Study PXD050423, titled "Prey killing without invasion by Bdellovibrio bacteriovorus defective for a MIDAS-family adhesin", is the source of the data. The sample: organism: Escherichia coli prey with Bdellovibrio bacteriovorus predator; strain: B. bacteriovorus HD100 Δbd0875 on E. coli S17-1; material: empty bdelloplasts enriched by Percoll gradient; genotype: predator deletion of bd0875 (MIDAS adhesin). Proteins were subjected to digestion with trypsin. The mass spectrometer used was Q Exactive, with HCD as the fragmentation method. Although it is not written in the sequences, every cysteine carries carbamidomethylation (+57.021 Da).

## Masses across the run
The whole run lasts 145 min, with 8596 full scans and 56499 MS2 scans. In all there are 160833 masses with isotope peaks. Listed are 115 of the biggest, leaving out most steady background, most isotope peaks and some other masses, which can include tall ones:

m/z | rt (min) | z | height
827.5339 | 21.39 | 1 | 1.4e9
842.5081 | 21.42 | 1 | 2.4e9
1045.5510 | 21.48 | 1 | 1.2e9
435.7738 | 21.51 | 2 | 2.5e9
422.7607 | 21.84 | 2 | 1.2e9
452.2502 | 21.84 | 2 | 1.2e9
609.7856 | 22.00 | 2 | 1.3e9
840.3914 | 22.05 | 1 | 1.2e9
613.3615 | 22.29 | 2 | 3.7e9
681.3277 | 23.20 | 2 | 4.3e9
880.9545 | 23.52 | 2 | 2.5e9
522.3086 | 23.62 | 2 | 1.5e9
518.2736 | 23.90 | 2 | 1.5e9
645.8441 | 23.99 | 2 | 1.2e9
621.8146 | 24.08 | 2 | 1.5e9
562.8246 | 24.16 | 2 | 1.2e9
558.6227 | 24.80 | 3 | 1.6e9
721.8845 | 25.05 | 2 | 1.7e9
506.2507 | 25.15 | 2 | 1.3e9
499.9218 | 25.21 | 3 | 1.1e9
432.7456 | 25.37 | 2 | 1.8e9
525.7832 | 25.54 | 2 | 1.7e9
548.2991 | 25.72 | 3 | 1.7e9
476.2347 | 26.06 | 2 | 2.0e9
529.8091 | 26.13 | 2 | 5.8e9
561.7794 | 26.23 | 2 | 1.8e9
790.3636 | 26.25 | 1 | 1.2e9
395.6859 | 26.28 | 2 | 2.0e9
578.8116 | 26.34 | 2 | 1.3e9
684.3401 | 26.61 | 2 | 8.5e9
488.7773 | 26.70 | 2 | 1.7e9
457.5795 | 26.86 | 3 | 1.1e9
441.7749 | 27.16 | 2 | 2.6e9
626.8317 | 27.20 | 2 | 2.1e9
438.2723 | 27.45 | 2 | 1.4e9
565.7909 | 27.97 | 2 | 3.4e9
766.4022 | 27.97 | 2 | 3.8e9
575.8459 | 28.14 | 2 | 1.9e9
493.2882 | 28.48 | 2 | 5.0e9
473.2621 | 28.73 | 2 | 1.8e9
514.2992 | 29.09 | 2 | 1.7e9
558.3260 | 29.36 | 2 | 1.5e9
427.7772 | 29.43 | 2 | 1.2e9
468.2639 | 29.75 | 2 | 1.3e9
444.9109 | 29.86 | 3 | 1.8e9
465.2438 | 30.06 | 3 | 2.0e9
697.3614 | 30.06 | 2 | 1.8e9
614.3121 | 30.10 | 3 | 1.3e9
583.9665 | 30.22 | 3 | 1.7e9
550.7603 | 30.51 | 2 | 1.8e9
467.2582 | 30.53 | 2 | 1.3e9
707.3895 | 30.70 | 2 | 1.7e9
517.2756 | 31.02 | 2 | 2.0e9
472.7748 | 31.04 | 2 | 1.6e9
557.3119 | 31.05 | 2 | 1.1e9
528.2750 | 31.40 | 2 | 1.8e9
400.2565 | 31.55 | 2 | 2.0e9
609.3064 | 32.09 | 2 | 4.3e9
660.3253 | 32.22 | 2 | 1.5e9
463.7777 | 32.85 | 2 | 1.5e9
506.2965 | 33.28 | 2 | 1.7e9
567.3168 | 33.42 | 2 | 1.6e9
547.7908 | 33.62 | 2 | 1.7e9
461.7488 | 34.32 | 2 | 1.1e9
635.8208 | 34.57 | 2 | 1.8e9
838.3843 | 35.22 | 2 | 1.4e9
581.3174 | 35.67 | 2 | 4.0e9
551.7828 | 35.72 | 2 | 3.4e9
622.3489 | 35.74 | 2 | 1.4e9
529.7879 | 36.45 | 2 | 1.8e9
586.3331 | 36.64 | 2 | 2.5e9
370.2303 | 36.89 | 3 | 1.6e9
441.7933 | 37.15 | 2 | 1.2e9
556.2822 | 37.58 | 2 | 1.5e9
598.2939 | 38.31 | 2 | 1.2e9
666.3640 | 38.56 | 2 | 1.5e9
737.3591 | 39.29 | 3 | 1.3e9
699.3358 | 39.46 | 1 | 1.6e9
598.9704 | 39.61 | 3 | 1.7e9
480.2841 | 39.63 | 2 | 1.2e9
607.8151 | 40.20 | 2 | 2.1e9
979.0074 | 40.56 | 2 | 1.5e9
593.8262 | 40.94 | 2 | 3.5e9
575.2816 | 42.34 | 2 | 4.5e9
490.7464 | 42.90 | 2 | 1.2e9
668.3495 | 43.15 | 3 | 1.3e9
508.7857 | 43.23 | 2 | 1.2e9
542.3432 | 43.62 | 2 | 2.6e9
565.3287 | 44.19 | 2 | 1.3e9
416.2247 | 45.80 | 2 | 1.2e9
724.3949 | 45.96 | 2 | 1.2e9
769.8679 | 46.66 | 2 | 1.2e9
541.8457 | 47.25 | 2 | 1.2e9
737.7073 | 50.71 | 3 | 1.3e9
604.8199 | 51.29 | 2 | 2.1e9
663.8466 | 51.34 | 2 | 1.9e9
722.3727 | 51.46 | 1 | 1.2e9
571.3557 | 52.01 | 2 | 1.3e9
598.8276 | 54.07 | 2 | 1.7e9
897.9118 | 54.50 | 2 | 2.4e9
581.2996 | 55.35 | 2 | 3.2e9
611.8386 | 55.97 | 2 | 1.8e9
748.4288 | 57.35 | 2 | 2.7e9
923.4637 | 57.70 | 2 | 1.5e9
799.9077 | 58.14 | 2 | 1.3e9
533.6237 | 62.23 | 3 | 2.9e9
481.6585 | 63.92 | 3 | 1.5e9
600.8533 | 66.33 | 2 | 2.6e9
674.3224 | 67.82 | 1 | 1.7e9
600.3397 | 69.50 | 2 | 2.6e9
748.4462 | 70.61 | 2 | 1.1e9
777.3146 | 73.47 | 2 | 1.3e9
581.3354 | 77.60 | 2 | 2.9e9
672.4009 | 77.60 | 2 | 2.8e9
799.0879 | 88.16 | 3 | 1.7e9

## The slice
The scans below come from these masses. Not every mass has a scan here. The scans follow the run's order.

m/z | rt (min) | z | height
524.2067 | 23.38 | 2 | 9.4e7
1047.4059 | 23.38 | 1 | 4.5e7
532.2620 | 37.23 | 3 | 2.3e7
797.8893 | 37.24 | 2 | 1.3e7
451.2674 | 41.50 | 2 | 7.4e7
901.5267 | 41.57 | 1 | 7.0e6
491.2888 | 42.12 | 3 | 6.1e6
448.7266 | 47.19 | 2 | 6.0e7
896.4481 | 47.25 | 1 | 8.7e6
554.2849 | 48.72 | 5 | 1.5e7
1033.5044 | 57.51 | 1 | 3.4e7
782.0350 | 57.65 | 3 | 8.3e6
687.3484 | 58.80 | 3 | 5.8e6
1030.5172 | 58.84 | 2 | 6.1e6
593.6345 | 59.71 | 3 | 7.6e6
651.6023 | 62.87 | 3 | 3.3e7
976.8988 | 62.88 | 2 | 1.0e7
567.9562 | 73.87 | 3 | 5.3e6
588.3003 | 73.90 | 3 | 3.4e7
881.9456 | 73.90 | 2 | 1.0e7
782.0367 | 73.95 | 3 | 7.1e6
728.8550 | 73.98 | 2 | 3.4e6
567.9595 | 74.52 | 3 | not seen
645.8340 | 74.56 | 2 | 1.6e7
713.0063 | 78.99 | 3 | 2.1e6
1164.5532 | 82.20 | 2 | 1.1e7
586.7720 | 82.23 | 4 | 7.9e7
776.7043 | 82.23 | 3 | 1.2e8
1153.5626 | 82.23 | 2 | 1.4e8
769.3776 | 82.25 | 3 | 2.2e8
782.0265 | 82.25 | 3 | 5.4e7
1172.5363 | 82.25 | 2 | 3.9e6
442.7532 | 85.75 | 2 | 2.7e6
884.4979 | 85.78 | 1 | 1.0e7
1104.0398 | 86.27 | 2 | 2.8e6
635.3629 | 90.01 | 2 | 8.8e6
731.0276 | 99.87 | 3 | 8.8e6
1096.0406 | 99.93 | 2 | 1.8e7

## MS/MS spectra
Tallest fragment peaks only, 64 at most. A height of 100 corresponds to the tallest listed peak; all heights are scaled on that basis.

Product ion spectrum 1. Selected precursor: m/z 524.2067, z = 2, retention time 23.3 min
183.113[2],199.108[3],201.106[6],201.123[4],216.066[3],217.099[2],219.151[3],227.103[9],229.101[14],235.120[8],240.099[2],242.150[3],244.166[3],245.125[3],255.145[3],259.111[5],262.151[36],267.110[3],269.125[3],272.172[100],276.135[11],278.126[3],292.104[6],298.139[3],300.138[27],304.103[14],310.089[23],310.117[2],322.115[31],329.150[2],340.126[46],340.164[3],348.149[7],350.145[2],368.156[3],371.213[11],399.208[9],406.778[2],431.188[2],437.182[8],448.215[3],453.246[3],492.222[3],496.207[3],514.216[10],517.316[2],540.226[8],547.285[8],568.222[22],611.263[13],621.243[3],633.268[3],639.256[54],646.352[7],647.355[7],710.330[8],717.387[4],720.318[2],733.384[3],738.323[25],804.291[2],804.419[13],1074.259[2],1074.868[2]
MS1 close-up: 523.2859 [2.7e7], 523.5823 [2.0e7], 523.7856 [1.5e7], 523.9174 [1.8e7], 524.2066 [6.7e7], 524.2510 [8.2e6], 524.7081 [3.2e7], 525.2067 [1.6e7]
Peak labels:
639.256	b6
340.126	b3
322.115	b3-H2O
300.138	int. PMA
738.323	b7
310.089	y2
568.222	b5
611.263	a6
399.208	int. PMAV
710.330	a7
540.226	a5
437.182	b4
621.243	b6-H2O
720.318	b7-H2O
Leading candidate: DSHPMAVMC (0.98)

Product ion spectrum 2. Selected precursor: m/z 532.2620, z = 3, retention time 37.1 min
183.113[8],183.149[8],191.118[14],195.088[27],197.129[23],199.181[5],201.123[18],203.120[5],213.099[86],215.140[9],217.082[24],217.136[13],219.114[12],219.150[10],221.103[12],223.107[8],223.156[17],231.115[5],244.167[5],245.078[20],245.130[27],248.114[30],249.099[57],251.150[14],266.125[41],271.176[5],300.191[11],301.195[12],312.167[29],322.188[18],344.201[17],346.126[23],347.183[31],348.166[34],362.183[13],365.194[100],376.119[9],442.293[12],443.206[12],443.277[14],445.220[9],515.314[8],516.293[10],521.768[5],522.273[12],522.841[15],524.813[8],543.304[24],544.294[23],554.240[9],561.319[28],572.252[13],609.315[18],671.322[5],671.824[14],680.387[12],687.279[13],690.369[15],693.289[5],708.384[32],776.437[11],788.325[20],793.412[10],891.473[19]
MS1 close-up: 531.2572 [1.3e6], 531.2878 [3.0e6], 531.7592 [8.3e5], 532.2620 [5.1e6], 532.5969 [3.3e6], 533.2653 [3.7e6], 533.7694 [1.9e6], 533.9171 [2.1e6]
Peak labels:
365.194	b3
213.099	y2
249.099	b2-NH3
266.125	b2
348.166	b3-NH3
708.384	b6
347.183	b3-H2O
248.114	b2-H2O
312.167	y3
561.319	b5
195.088	y2-H2O
217.082	int. TD
543.304	b5-H2O
346.126	int. TDE
197.129	int. VP
544.294	b5-NH3
788.325	y7
245.078	int. DE
891.473	b8-NH3
201.123	int. VT
344.201	int. PVF
690.369	b6-H2O
572.252	y5
687.279	y6
443.206	y4
680.387	a6
445.220	b4-NH3
376.119	int. DEM
554.240	y5-H2O
183.113	int. VT-H2O
231.115	int. MV
203.120	int. MV-CO
Leading candidate: QHVPVFVTDEMVGH (0.99)

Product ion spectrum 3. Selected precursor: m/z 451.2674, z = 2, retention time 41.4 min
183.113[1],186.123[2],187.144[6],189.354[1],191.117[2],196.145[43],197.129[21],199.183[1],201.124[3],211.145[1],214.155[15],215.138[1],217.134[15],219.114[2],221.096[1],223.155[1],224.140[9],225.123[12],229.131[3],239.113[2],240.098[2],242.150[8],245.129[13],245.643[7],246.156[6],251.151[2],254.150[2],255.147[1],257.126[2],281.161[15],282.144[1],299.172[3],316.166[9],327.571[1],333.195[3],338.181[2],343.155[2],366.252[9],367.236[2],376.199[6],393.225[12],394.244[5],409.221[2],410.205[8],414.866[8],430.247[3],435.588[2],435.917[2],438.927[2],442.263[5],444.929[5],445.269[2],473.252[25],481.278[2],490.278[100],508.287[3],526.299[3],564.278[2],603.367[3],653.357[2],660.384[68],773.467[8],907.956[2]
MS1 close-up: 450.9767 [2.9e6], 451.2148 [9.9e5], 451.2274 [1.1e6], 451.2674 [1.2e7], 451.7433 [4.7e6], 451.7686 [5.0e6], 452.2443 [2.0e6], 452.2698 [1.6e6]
Peak labels:
490.278	y4
660.384	y6
473.252	y4-NH3
214.155	a2
281.161	b3-H2O
217.134	int. PF-CO
245.129	int. PF
225.123	b2-NH3
393.225	y3
224.140	b2-H2O
316.166	int. PFA
773.467	y7
242.150	b2
245.643	y4^2
246.156	y2
376.199	y3-NH3
442.263	precursor-H2O^2
394.244	b4-H2O
299.172	b3
229.131	y2-NH3
603.367	y5
219.114	int. FA
191.117	int. FA-CO
282.144	b3-NH3
211.145	int. IP
Leading candidate: QLGIPFAR (0.99)

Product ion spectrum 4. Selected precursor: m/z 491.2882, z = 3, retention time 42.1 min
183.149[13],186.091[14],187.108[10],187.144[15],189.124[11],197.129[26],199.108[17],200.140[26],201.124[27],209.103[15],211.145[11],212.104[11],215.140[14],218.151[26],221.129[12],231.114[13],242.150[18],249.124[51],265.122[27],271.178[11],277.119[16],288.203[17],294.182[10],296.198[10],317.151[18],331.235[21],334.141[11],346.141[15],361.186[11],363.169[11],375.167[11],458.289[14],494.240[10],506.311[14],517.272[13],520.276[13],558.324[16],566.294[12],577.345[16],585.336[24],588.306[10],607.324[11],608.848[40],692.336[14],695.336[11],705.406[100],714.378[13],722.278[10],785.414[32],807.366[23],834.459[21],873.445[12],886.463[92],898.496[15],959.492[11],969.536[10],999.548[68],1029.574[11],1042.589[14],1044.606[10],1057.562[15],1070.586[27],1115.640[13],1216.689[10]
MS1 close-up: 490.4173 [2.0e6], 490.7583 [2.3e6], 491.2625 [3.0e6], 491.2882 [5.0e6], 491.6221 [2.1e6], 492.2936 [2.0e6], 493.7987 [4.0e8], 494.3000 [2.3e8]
Peak labels:
608.848	y11^2
201.124	y2-NH3
218.151	y2
200.140	y2-H2O
331.235	y3
558.324	y10^2
458.289	y8^2
1115.640	y10
1216.689	y11
1044.606	y9
Leading candidate: AAITAEIRLSDLAK (0.90)

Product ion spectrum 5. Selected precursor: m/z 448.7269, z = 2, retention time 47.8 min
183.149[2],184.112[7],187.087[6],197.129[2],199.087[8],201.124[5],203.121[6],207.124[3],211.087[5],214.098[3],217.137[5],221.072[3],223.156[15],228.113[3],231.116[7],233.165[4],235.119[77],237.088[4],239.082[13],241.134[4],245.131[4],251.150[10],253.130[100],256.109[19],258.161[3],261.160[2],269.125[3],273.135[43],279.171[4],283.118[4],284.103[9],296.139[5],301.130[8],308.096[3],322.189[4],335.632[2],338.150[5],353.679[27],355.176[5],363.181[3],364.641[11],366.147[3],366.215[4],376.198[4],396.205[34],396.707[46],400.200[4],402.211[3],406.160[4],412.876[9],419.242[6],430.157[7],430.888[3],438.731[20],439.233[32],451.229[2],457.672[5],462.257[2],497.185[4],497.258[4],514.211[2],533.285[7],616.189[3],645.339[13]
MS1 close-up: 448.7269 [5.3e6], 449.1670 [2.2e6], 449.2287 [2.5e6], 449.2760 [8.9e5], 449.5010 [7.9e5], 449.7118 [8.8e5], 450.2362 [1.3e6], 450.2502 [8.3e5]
Peak labels:
253.130	y2
235.119	y2-H2O
273.135	a2
284.103	b2-NH3
301.130	b2
497.258	y4
400.200	b3
366.215	y3
283.118	b2-H2O
514.211	b4-NH3
Leading candidate: NWVMIPH (0.90)

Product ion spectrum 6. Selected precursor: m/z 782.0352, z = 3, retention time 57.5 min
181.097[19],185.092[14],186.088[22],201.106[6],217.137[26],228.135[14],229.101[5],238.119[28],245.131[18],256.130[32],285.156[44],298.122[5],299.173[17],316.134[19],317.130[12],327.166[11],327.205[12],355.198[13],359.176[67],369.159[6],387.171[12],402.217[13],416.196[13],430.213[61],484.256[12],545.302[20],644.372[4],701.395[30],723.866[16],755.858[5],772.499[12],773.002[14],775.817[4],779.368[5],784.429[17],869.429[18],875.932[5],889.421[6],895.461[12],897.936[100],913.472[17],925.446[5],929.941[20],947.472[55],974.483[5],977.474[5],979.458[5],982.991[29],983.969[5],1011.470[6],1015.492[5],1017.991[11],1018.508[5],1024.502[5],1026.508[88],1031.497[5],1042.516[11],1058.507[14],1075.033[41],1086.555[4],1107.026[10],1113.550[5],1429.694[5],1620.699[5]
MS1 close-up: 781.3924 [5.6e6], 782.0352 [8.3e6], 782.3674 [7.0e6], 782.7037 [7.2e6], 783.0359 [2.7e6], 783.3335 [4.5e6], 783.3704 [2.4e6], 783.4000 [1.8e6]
Peak labels:
897.936	y16-CH4SO^2
1026.508	y19-CH4SO^2
359.176	a4
947.472	y17-CH4SO^2
1075.033	y20-CH4SO^2
701.395	y6
545.302	y4
929.941	y16^2
316.134	b3
913.472	y8-CH4SO
784.429	y7-CH4SO
723.866	y13-CH4SO^2
1058.507	y19^2
387.171	b4
1107.026	y20^2
201.106	a2
369.159	b4-H2O
755.858	y13^2
229.101	b2
298.122	b3-H2O
977.474	y8
979.458	y17^2
644.372	y5
Leading candidate: MPSAVGYQPTLAEEM[Oxidation]GVLQER with a sodium ion in place of a proton (+21.982 Da) (unlocalised) (0.40)

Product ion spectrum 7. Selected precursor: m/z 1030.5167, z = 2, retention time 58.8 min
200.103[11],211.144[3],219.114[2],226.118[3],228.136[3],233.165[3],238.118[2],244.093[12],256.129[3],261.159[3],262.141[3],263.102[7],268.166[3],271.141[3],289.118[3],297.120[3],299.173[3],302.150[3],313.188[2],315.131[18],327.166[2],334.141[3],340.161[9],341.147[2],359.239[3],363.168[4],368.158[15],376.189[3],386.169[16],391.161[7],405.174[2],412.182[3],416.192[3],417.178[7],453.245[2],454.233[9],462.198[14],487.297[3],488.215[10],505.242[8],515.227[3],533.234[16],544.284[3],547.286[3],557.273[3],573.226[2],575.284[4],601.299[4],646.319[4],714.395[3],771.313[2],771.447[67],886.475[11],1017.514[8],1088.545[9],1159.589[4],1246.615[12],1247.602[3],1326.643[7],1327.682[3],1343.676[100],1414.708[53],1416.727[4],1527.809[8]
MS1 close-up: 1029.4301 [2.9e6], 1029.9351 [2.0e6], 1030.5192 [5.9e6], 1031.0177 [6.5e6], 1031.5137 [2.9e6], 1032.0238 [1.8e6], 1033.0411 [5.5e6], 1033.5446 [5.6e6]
Peak labels:
1343.676	y13
771.447	y7
1414.708	y14
315.131	int. AGAD
533.234	b6
386.169	b5
368.158	b5-H2O
244.093	int. GAD
1246.615	y12
200.103	b3
886.475	y8
1088.545	y10
1017.514	y9
1527.809	y15
505.242	a6
263.102	int. DF
391.161	int. GADF
1326.643	y13-NH3
1159.589	y11
646.319	b7
261.159	int. FI
271.141	b4
515.227	b6-H2O
299.173	int. VQA
487.297	y4
233.165	int. FI-CO
376.189	int. DFI
334.141	int. ADF
359.239	y3
228.136	int. QV
256.129	int. APS
327.166	int. APSA
238.118	int. APS-H2O
313.188	int. QAI
Leading candidate: AAGADFIAPSAAMDGQVQAIR (0.99)

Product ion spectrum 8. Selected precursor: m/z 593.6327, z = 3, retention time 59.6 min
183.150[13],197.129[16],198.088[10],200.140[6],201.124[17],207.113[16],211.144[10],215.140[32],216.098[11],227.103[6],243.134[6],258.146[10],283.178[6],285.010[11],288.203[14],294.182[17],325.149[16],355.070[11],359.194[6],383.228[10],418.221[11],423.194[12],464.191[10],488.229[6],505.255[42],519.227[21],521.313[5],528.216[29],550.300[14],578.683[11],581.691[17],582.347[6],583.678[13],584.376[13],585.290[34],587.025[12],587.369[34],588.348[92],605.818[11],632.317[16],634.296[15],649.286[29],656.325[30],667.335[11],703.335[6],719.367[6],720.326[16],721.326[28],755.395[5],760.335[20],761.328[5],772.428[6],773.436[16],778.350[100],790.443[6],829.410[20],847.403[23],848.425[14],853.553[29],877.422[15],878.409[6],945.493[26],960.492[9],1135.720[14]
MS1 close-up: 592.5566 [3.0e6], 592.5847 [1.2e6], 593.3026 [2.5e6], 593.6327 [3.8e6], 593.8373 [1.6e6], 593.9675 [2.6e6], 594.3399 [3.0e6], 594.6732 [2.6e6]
Peak labels:
585.290	y5-CH4SO
656.325	y6-CH4SO
649.286	y5
847.403	b7
519.227	b4
829.410	b7-H2O
632.317	b5
325.149	y5^2
207.113	a2
720.326	y6
423.194	y3
605.818	b11-NH3^2
258.146	y2-H2O
960.492	b8
359.194	y3-CH4SO
755.395	y7-CH4SO
Leading candidate: SFFHLSQLVAPEM[Oxidation]EK (0.99)

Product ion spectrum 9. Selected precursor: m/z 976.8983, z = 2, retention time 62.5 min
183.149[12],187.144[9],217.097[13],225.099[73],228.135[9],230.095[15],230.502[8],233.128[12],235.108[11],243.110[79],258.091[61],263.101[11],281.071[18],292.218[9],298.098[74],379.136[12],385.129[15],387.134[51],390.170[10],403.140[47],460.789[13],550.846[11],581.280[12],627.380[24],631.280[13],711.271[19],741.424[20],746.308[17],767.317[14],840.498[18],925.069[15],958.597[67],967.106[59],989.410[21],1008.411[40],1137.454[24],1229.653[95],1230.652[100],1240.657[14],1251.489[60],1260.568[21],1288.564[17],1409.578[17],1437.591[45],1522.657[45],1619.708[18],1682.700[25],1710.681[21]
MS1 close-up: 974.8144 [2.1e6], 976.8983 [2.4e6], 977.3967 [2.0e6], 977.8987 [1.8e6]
Peak labels:
243.110	y2
225.099	y2-H2O
1251.489	b10
403.140	y3
1437.591	b11
1008.411	b8
1682.700	a13
1137.454	b9
1710.681	b13
1409.578	a11
385.129	y3-H2O
767.317	b12-NH3^2
263.101	b2
235.108	a2
Leading candidate: FDFPDRDDENWLCHS (0.99)

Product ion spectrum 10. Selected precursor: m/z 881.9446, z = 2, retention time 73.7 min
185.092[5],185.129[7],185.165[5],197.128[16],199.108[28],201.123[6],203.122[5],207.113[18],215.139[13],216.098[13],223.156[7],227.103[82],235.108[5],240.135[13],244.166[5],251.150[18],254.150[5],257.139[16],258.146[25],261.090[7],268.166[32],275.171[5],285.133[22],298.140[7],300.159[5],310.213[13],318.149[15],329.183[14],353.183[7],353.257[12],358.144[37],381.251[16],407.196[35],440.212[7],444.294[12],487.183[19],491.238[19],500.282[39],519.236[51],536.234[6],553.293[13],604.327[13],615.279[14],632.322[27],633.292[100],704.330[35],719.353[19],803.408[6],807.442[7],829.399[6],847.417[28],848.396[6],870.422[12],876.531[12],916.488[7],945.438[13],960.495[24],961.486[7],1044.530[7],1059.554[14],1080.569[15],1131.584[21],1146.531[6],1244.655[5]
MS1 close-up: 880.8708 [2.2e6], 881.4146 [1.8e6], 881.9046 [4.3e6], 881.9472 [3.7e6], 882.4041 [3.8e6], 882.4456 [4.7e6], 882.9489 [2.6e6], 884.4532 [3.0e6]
Relative to scan 8, this peptide measures about 16.00 Da lighter. The peaks in common include that scan's b4, b5, b7 and b8. Shifted by that mass: that scan's y3 to 407.196, y5 to 633.292, y6 to 704.330.
Peak labels:
633.292	y5
227.103	int. PE
519.236	b4
358.144	int. PEM
704.330	y6
407.196	y3
268.166	int. VAP
199.108	int. PE-CO
847.417	b7
632.322	b5
258.146	y2-H2O
960.495	b8
285.133	int. FH
1131.584	y10
487.183	int. PEME
719.353	b6
491.238	a4
251.150	int. HL
207.113	a2
381.251	int. LVAP
257.139	int. FH-CO
1059.554	b9
615.279	y5-H2O
329.183	int. LSQ
604.327	a5
216.098	int. SQ
298.140	int. APE
223.156	int. HL-CO
1044.530	y9
916.488	y8
261.090	int. EM
803.408	y7
536.234	y4
201.123	int. LS
829.399	b7-H2O
235.108	b2
1244.655	y11
Leading candidate: SFFHLSQLVAPEMEK (0.99)

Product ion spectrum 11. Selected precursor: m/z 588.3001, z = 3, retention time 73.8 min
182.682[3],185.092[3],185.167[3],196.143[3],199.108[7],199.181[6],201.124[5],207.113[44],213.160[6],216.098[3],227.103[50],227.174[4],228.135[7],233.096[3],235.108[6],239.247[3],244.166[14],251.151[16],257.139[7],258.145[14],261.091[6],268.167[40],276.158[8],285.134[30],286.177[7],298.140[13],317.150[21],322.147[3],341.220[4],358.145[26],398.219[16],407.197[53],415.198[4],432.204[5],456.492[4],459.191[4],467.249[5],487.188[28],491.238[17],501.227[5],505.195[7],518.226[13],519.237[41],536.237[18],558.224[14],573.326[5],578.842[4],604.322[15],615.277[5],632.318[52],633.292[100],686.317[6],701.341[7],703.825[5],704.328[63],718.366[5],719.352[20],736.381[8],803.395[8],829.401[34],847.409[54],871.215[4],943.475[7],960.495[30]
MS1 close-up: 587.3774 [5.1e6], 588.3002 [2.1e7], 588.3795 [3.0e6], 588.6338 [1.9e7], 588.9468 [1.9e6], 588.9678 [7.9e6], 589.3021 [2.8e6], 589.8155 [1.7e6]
The same neutral mass as scan 10, in a different charge state and at about the same time. Recurring here: scan 10's b6, b7, b8, y3, y4, y5, y6 and y7.
Peak labels:
633.292	y5
704.328	y6
847.409	b7
407.197	y3
632.318	b5
227.103	int. PE
207.113	a2
519.237	b4
268.167	int. VAP
829.401	b7-H2O
285.134	int. FH
960.495	b8
487.188	int. PEME
358.145	int. PEM
317.150	y5^2
719.352	b6
536.237	y4
491.238	a4
251.151	int. HL
398.219	int. FHL
604.322	a5
258.145	y2-H2O
298.140	int. APE
518.226	y4-H2O
803.395	y7
276.158	y2
199.108	int. PE-CO
943.475	b8-NH3
701.341	b6-H2O
257.139	int. FH-CO
686.317	y6-H2O
235.108	b2
261.091	int. EM
213.160	int. LV
201.124	int. LS
432.204	int. FFH
615.277	y5-H2O
501.227	b4-H2O
415.198	b7-H2O^2
341.220	int. QLV
216.098	int. SQ
233.096	int. EM-CO
185.167	int. LV-CO
Leading candidate: SFFHLSQLVAPEMEK (0.99)

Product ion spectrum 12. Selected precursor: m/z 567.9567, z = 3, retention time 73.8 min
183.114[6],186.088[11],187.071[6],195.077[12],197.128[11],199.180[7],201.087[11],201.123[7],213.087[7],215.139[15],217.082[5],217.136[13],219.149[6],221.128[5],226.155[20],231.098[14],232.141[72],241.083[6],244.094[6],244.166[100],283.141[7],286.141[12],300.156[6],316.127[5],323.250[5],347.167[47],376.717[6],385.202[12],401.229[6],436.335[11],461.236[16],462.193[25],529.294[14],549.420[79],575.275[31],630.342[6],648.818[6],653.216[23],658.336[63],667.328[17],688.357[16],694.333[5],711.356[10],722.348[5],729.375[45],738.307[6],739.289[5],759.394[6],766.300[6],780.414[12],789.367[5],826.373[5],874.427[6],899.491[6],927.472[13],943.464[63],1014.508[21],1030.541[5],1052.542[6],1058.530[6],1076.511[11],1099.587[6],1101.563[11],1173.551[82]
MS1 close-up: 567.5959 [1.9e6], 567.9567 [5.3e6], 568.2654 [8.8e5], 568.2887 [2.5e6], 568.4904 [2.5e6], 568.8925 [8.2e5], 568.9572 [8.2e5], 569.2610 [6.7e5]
Peak labels:
232.141	y2
658.336	b5
943.464	b8
347.167	y3
729.375	b6
575.275	y5
462.193	y4
1014.508	b9
688.357	y6
529.294	b4
286.141	int. AVD
711.356	b6-H2O
201.123	b3^2
401.229	b3
874.427	y8
300.156	int. EAV
630.342	a5
759.394	y7
Leading candidate: RMLQEAVDALLDN[Deamidated]GR (0.99)

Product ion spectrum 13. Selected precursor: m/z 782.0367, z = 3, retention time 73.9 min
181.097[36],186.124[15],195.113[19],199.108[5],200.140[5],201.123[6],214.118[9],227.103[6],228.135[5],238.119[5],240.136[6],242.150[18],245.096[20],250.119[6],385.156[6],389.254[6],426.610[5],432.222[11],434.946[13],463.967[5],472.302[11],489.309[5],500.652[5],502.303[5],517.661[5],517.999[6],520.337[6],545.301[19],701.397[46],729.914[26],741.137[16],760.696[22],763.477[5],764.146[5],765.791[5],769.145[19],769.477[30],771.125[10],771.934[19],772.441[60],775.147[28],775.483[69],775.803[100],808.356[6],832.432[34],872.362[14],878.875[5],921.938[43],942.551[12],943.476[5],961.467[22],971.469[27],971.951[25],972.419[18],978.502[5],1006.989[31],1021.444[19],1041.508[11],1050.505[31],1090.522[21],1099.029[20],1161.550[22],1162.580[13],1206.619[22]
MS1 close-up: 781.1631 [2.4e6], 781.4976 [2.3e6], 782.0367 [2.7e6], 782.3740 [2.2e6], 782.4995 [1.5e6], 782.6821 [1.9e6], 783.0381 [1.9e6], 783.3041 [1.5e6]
Peak labels:
701.397	y6
921.938	y16^2
181.097	b2-CH4SO
832.432	y7
1050.505	y19^2
1006.989	y18^2
971.469	y17^2
1161.550	b11
961.467	y8
1090.522	y20-NH3^2
1099.029	y20^2
245.096	b2
545.301	y4
432.222	y3
1041.508	y19-H2O^2
385.156	b4-H2O
228.135	int. AVG
943.476	y8-H2O
Leading candidate: M[Oxidation]PSAVGYQPTLAEEMGVLQER, carrying a sodium ion in place of a proton (+21.982 Da) at an undetermined site (0.90)

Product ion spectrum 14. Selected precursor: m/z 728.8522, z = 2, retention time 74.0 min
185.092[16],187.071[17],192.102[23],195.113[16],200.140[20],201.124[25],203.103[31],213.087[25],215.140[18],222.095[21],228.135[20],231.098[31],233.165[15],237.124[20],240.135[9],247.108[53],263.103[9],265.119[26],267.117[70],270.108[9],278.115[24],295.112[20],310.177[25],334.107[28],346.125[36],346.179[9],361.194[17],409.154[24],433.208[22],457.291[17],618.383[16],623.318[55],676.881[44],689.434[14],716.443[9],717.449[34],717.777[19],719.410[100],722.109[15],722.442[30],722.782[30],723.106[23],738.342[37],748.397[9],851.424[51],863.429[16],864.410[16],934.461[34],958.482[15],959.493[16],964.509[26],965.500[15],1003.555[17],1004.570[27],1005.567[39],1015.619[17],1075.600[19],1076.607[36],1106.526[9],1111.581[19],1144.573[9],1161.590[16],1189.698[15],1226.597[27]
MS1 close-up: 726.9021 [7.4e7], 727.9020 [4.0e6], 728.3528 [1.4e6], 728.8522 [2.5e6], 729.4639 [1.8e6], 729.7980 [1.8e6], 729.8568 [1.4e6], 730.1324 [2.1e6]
Peak labels:
623.318	y5
851.424	y7
738.342	y6
346.125	b3
231.098	b2
203.103	a2
1226.597	y10
964.509	y8
213.087	b2-H2O
1111.581	y9
Leading candidate: TEDFLLDTEFAR (0.99)

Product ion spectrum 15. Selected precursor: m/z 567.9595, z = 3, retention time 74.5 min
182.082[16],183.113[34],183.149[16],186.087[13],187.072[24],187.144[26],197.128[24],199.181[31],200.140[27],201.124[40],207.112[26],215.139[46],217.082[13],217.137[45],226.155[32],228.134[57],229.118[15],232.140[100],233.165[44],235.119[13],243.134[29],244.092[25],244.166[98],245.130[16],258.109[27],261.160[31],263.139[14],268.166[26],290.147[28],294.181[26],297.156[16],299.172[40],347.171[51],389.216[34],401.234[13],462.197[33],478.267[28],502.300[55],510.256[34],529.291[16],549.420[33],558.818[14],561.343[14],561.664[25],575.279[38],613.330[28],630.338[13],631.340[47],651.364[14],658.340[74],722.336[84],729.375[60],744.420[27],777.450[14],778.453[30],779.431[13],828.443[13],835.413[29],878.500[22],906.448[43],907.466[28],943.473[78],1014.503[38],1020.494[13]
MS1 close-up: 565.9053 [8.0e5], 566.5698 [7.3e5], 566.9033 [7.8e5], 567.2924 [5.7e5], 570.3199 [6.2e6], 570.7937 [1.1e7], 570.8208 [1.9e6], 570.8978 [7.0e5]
The same precursor as scan 12. Shared peaks include that scan's b5, b6, b8, b9, y2, y3, y4 and y5.
Peak labels:
232.140	y2
943.473	b8
658.340	b5
729.375	b6
347.171	y3
201.124	b3^2
1014.503	b9
575.279	y5
462.197	y4
529.291	b4
401.234	b3
828.443	b7
630.338	a5
Leading candidate: RMLQEAVDALLDN[Deamidated]GR (0.90)

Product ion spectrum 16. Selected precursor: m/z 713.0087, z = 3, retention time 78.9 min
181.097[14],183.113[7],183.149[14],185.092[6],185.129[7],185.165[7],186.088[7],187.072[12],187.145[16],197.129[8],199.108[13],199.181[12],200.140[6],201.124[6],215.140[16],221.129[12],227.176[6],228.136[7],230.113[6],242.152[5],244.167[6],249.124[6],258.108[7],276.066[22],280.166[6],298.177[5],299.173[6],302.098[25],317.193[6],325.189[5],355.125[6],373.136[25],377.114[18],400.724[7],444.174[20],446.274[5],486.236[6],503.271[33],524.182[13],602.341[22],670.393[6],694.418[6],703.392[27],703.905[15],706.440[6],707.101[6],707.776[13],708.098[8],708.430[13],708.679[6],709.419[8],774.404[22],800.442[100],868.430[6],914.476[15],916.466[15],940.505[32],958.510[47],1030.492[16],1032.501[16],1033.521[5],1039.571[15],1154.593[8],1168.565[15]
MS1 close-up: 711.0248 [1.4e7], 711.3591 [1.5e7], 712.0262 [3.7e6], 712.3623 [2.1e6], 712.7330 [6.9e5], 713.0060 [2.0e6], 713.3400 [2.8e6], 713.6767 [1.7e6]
Peak labels:
800.442	y7
958.510	y9
503.271	y4
940.505	y9-H2O
703.392	y6
373.136	b4
302.098	int. ADD
276.066	int. CD
602.341	y5
444.174	b5
377.114	int. TCD
1039.571	y10-H2O
181.097	int. TP-H2O
524.182	int. FTCD
199.108	int. TP
187.072	int. AD
221.129	int. FT-CO
1154.593	y11-H2O
183.113	int. TV-H2O
185.129	int. AI
400.724	y7^2
258.108	b3
280.166	int. PTV-H2O
317.193	y3
249.124	int. FT
230.113	a3
201.124	int. TV
355.125	b4-H2O
298.177	int. PTV
Leading candidate: AADDAIFTCDVGTPTVWAAR (0.90)

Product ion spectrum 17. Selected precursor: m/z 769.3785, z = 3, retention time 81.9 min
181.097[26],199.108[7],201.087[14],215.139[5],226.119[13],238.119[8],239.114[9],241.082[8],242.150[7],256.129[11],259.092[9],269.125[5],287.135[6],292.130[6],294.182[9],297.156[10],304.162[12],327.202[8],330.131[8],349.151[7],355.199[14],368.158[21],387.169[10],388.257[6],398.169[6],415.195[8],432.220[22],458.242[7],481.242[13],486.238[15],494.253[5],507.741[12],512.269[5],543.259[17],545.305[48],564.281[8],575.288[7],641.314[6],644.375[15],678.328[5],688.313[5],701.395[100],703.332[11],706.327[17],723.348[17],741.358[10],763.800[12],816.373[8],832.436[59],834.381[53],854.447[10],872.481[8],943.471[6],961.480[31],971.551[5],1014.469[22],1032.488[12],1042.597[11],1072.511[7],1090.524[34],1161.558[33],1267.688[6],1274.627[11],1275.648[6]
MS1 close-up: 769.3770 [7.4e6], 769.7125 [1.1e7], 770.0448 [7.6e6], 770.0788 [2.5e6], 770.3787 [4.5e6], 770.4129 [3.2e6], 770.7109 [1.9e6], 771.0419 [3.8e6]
Against scan 13, the neutral mass is about 37.97 Da lighter. Recurring here: scan 13's y3, y4, y6, y7 and y8.
Peak labels:
701.395	y6
832.436	y7
834.381	b8
545.305	y4
1090.524	y9
1161.558	y10
961.480	y8
181.097	int. PT-H2O
1014.469	b10-H2O
432.220	y3
543.259	b6
706.327	b7
644.375	y5
486.238	b5
355.199	int. PSAV
201.087	int. AE
226.119	int. QP
481.242	y8^2
304.162	y2
1032.488	b10
256.129	int. PSA
387.169	b4
259.092	int. EE
238.119	int. PSA-H2O
816.373	b8-H2O
241.082	int. EE-H2O
415.195	y3-NH3
330.131	int. AEE
349.151	int. GYQ
199.108	int. PT
1072.511	y9-H2O
458.242	a5
242.150	int. LQ
641.314	int. PTLAEE
943.471	y8-H2O
292.130	int. YQ
287.135	y2-NH3
688.313	b7-H2O
678.328	a7
512.269	int. PTLAE
215.139	int. TL
Leading candidate: MPSAVGYQPTLAEEMGVLQER (0.99)
Looks chimeric with: THEIPYIWPQAVEQQVAGLK/3 at m/z 769.74, with b2 239.114, b3 368.158, y4 388.257, b6 741.358, b7 854.447, y8 872.481, y9 971.551, y10 1042.597

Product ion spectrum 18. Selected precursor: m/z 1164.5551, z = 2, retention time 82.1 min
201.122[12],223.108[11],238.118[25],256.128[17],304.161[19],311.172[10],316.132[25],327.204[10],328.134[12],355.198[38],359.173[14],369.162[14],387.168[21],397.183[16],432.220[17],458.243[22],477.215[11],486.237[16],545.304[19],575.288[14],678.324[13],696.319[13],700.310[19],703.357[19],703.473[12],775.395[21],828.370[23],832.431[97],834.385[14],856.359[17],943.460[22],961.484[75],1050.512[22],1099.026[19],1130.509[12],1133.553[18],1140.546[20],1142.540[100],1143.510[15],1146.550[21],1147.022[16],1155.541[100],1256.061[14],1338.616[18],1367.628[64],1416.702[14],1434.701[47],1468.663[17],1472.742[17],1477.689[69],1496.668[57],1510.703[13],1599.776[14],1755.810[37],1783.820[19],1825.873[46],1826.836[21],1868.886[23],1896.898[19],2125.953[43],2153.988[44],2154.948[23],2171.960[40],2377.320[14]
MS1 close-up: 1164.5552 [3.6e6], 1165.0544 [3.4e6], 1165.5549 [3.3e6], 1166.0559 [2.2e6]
Compared with scan 13, the neutral mass is about 15.99 Da lighter. Recurring here: scan 13's y3, y4, y7, y8, y19^2 and y20^2.
Peak labels:
1155.541	precursor-H2O^2
832.431	y7
961.484	y8
1477.689	y13-NH3
1367.628	b13
1496.668	b14
2153.988	b20
355.198	int. PSAV
1755.810	a17
238.118	int. PSA-H2O
316.132	b3
1868.886	a18
458.243	a5
1050.512	y19^2
943.460	y8-H2O
387.168	b4
1783.820	b17
1896.898	b18
1099.026	y20^2
545.304	y4
304.161	y2
432.220	y3
256.128	int. PSA
486.237	b5
369.162	b4-H2O
359.173	a4
834.385	b8
Leading candidate: MPSAVGYQPTLAEEMGVLQER and a sodium ion in place of a proton (+21.982 Da), position not fixed by the fragments (0.90)

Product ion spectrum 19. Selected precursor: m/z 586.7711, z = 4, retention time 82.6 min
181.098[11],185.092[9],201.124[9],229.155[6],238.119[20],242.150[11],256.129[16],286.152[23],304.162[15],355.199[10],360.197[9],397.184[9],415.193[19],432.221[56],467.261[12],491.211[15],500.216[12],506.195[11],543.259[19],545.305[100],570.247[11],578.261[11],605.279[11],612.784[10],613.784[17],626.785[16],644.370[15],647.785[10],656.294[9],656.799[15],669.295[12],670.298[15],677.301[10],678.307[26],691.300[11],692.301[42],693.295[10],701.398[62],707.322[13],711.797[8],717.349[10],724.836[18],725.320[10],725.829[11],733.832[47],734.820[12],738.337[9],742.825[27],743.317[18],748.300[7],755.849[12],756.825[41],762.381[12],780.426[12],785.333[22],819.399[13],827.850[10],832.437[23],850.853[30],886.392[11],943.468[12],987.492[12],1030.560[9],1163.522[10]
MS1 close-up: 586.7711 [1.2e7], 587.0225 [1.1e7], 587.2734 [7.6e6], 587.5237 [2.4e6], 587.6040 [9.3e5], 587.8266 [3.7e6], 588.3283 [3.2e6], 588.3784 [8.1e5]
Compared with scan 17, this peptide measures about 37.94 Da heavier. The peaks in common include that scan's b6, y2, y3, y4, y5, y6 and y7.
Peak labels:
545.305	y4
701.398	y6
432.221	y3
832.437	y7
286.152	y2-H2O
238.119	int. PSA-H2O
543.259	b6
415.193	y3-NH3
256.129	int. PSA
656.799	y11^2
304.162	y2
644.370	y5
707.322	y12^2
755.849	y13^2
943.468	y8-H2O
355.199	int. PSAV
Leading candidate: MPSAVGYQPTLAEEMGVLQER with a calcium ion in place of two protons (+37.947 Da) (unlocalised) (0.90)

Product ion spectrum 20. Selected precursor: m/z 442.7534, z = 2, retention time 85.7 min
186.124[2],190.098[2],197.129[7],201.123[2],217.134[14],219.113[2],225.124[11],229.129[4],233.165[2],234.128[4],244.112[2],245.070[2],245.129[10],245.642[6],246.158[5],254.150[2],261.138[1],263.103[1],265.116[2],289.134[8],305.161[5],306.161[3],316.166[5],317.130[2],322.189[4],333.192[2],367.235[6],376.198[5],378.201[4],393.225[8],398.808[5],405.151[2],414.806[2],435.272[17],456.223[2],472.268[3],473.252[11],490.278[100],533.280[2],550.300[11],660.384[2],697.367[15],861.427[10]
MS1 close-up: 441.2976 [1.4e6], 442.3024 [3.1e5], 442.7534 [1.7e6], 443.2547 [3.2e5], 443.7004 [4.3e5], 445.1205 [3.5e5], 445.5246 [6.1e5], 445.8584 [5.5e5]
Relative to scan 3, this peptide measures about 17.03 Da lighter. Recurring here: that scan's y2, y3, y4, y4^2 and y6. Shifted by that mass: that scan's b2 to 225.124.
Peak labels:
490.278	y4
217.134	int. PF-CO
473.252	y4-NH3
225.124	b2
245.129	int. PF
393.225	y3
197.129	a2
245.642	y4^2
316.166	int. PFA
376.198	y3-NH3
246.158	y2
378.201	b4-NH3
229.129	y2-NH3
472.268	y4-H2O
254.150	a3
219.113	int. FA
265.116	b3-NH3
660.384	y6
Leading candidate: [Gln->pyro-Glu]-QLGIPFAR (0.99)

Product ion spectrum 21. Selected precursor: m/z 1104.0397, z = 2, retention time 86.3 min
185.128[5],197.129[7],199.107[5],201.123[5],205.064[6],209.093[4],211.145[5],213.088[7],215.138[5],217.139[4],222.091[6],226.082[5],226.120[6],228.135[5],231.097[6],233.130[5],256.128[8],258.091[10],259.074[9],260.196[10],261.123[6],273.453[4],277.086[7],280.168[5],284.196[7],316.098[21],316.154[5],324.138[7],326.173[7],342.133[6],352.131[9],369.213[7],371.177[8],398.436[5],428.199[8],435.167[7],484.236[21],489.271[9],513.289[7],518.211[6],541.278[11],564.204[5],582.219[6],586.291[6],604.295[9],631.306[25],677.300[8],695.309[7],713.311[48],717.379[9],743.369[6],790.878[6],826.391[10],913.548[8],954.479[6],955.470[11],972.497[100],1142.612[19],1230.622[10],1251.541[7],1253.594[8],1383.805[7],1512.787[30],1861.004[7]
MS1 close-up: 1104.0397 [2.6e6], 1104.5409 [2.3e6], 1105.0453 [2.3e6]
Peak labels:
972.497	y9
1512.787	y14
631.306	b6-CH4SO
1142.612	y11
955.470	y9-NH3
541.278	int. PCIGL
260.196	y2
352.131	int. M[Oxidation]GF
489.271	y4
604.295	y5
717.379	y6
256.128	int. PGT
371.177	int. PCI
677.300	b6-H2O
428.199	int. PCIG
284.196	int. IGL
197.129	b2-H2O
326.173	b3-H2O
695.309	b6
369.213	int. LPGT
954.479	y9-H2O
586.291	y5-H2O
215.138	b2
Leading candidate: LTEM[Oxidation]GFPCIGLPGTIDNDIK (0.90)

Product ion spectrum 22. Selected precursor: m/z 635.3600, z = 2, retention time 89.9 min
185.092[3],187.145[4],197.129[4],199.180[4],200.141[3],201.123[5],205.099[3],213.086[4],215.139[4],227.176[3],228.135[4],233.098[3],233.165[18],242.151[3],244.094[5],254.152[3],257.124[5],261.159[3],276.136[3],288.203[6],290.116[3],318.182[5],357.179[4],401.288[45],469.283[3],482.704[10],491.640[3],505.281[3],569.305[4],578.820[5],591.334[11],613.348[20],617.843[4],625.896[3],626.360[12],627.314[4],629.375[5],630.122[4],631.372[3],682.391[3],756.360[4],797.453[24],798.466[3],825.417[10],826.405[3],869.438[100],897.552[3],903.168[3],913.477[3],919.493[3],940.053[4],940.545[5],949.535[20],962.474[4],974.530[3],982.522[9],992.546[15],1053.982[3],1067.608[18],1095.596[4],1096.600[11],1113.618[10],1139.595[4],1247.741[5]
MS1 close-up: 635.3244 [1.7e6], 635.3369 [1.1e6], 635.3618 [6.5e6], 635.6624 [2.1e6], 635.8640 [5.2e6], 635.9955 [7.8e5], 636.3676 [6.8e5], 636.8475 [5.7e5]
Peak labels:
869.438	b8
401.288	y3
1067.608	a10
233.165	a2
992.546	y9-NH3
626.360	precursor-H2O^2
982.522	b9
288.203	y2
578.820	y10^2
318.182	b3
201.123	int. VT
199.180	int. II-CO
197.129	int. TL-H2O
1095.596	b10
187.145	int. TL-CO
215.139	int. TL
261.159	b2
227.176	int. II
505.281	y9^2
205.099	int. FG
Leading candidate: LFGVTTLDIIR with a sodium ion in place of a proton (+21.982 Da) (unlocalised) (0.75)

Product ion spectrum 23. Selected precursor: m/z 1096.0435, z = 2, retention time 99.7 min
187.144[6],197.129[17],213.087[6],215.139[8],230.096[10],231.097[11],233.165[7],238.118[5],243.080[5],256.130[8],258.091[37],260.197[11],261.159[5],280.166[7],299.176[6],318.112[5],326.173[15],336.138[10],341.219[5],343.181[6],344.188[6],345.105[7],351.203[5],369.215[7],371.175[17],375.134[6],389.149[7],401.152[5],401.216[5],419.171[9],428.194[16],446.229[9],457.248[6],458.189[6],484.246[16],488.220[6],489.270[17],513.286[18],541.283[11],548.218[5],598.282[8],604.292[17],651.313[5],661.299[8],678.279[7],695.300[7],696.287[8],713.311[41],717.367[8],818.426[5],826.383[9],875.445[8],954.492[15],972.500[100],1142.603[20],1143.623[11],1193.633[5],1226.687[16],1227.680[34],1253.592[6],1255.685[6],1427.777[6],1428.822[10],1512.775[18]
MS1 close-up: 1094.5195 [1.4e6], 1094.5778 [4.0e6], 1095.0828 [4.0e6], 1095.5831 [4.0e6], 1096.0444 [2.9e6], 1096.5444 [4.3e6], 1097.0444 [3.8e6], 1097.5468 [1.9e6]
Compared with scan 21, this peptide measures about 15.99 Da lighter. The peaks in common include scan 21's b2, y2, y4, y5, y9, y11 and y14.
Peak labels:
972.500	y9
1142.603	y11
1512.775	y14
197.129	b2-H2O
371.175	int. PCI
604.292	y5
489.270	y4
428.194	int. PCIG
326.173	b3-H2O
954.492	y9-H2O
260.197	y2
541.283	int. PCIGL
336.138	int. MGF
256.130	int. PGT
215.139	b2
598.282	int. PGTIDN
875.445	y8
661.299	b6-H2O
345.105	int. DND
369.215	int. LPGT
1255.685	y12
187.144	a2
458.189	int. IDND
238.118	int. PGT-H2O
818.426	y7
318.112	int. EMG
Leading candidate: LTEMGFPCIGLPGTIDNDIK (0.99)

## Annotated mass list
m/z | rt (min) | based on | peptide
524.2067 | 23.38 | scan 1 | DSHPMAVMC
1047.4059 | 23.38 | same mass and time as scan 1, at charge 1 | DSHPMAVMC
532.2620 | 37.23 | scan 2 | QHVPVFVTDEMVGH
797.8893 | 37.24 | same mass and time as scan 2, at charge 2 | QHVPVFVTDEMVGH
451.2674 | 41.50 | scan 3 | QLGIPFAR
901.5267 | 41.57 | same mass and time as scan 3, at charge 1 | QLGIPFAR
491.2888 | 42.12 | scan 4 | AAITAEIRLSDLAK
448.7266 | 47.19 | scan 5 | NWVMIPH
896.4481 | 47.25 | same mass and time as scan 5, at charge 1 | NWVMIPH
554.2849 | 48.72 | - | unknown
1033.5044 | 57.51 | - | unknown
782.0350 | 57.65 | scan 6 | MPSAVGYQPTLAEEM[Oxidation]GVLQER with a sodium ion in place of a proton (+21.982 Da) (unlocalised) (only a guess)
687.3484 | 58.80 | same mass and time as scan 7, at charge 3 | AAGADFIAPSAAMDGQVQAIR
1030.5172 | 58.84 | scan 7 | AAGADFIAPSAAMDGQVQAIR
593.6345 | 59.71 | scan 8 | SFFHLSQLVAPEM[Oxidation]EK
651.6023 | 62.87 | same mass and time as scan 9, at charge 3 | FDFPDRDDENWLCHS
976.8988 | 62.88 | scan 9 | FDFPDRDDENWLCHS
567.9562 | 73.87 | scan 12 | RMLQEAVDALLDN[Deamidated]GR
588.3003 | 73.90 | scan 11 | SFFHLSQLVAPEMEK
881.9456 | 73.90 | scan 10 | SFFHLSQLVAPEMEK
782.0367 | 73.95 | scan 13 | M[Oxidation]PSAVGYQPTLAEEMGVLQER with a sodium ion in place of a proton (+21.982 Da); the site is not settled
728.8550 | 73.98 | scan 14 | TEDFLLDTEFAR
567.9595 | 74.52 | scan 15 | RMLQEAVDALLDN[Deamidated]GR
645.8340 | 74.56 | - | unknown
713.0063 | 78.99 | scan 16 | AADDAIFTCDVGTPTVWAAR
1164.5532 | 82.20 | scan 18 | MPSAVGYQPTLAEEMGVLQER + a sodium ion in place of a proton (+21.982 Da) (site open)
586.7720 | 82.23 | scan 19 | MPSAVGYQPTLAEEMGVLQER and a calcium ion in place of two protons (+37.947 Da), position not fixed by the fragments
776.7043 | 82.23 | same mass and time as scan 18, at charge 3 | MPSAVGYQPTLAEEMGVLQER plus a sodium ion in place of a proton (+21.982 Da), site not determined
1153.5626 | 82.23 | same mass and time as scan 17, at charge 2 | MPSAVGYQPTLAEEMGVLQER
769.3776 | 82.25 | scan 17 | MPSAVGYQPTLAEEMGVLQER
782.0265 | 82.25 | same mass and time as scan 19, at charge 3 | MPSAVGYQPTLAEEMGVLQER with a calcium ion in place of two protons (+37.947 Da); the site is not settled
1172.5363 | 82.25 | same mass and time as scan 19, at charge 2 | MPSAVGYQPTLAEEMGVLQER with a calcium ion in place of two protons (+37.947 Da) (unlocalised)
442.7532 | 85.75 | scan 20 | [Gln->pyro-Glu]-QLGIPFAR
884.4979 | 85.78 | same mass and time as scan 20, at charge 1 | [Gln->pyro-Glu]-QLGIPFAR
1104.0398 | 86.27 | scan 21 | LTEM[Oxidation]GFPCIGLPGTIDNDIK
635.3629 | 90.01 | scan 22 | LFGVTTLDIIR + a sodium ion in place of a proton (+21.982 Da) (site open) (uncertain)
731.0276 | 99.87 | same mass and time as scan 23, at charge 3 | LTEMGFPCIGLPGTIDNDIK
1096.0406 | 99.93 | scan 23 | LTEMGFPCIGLPGTIDNDIK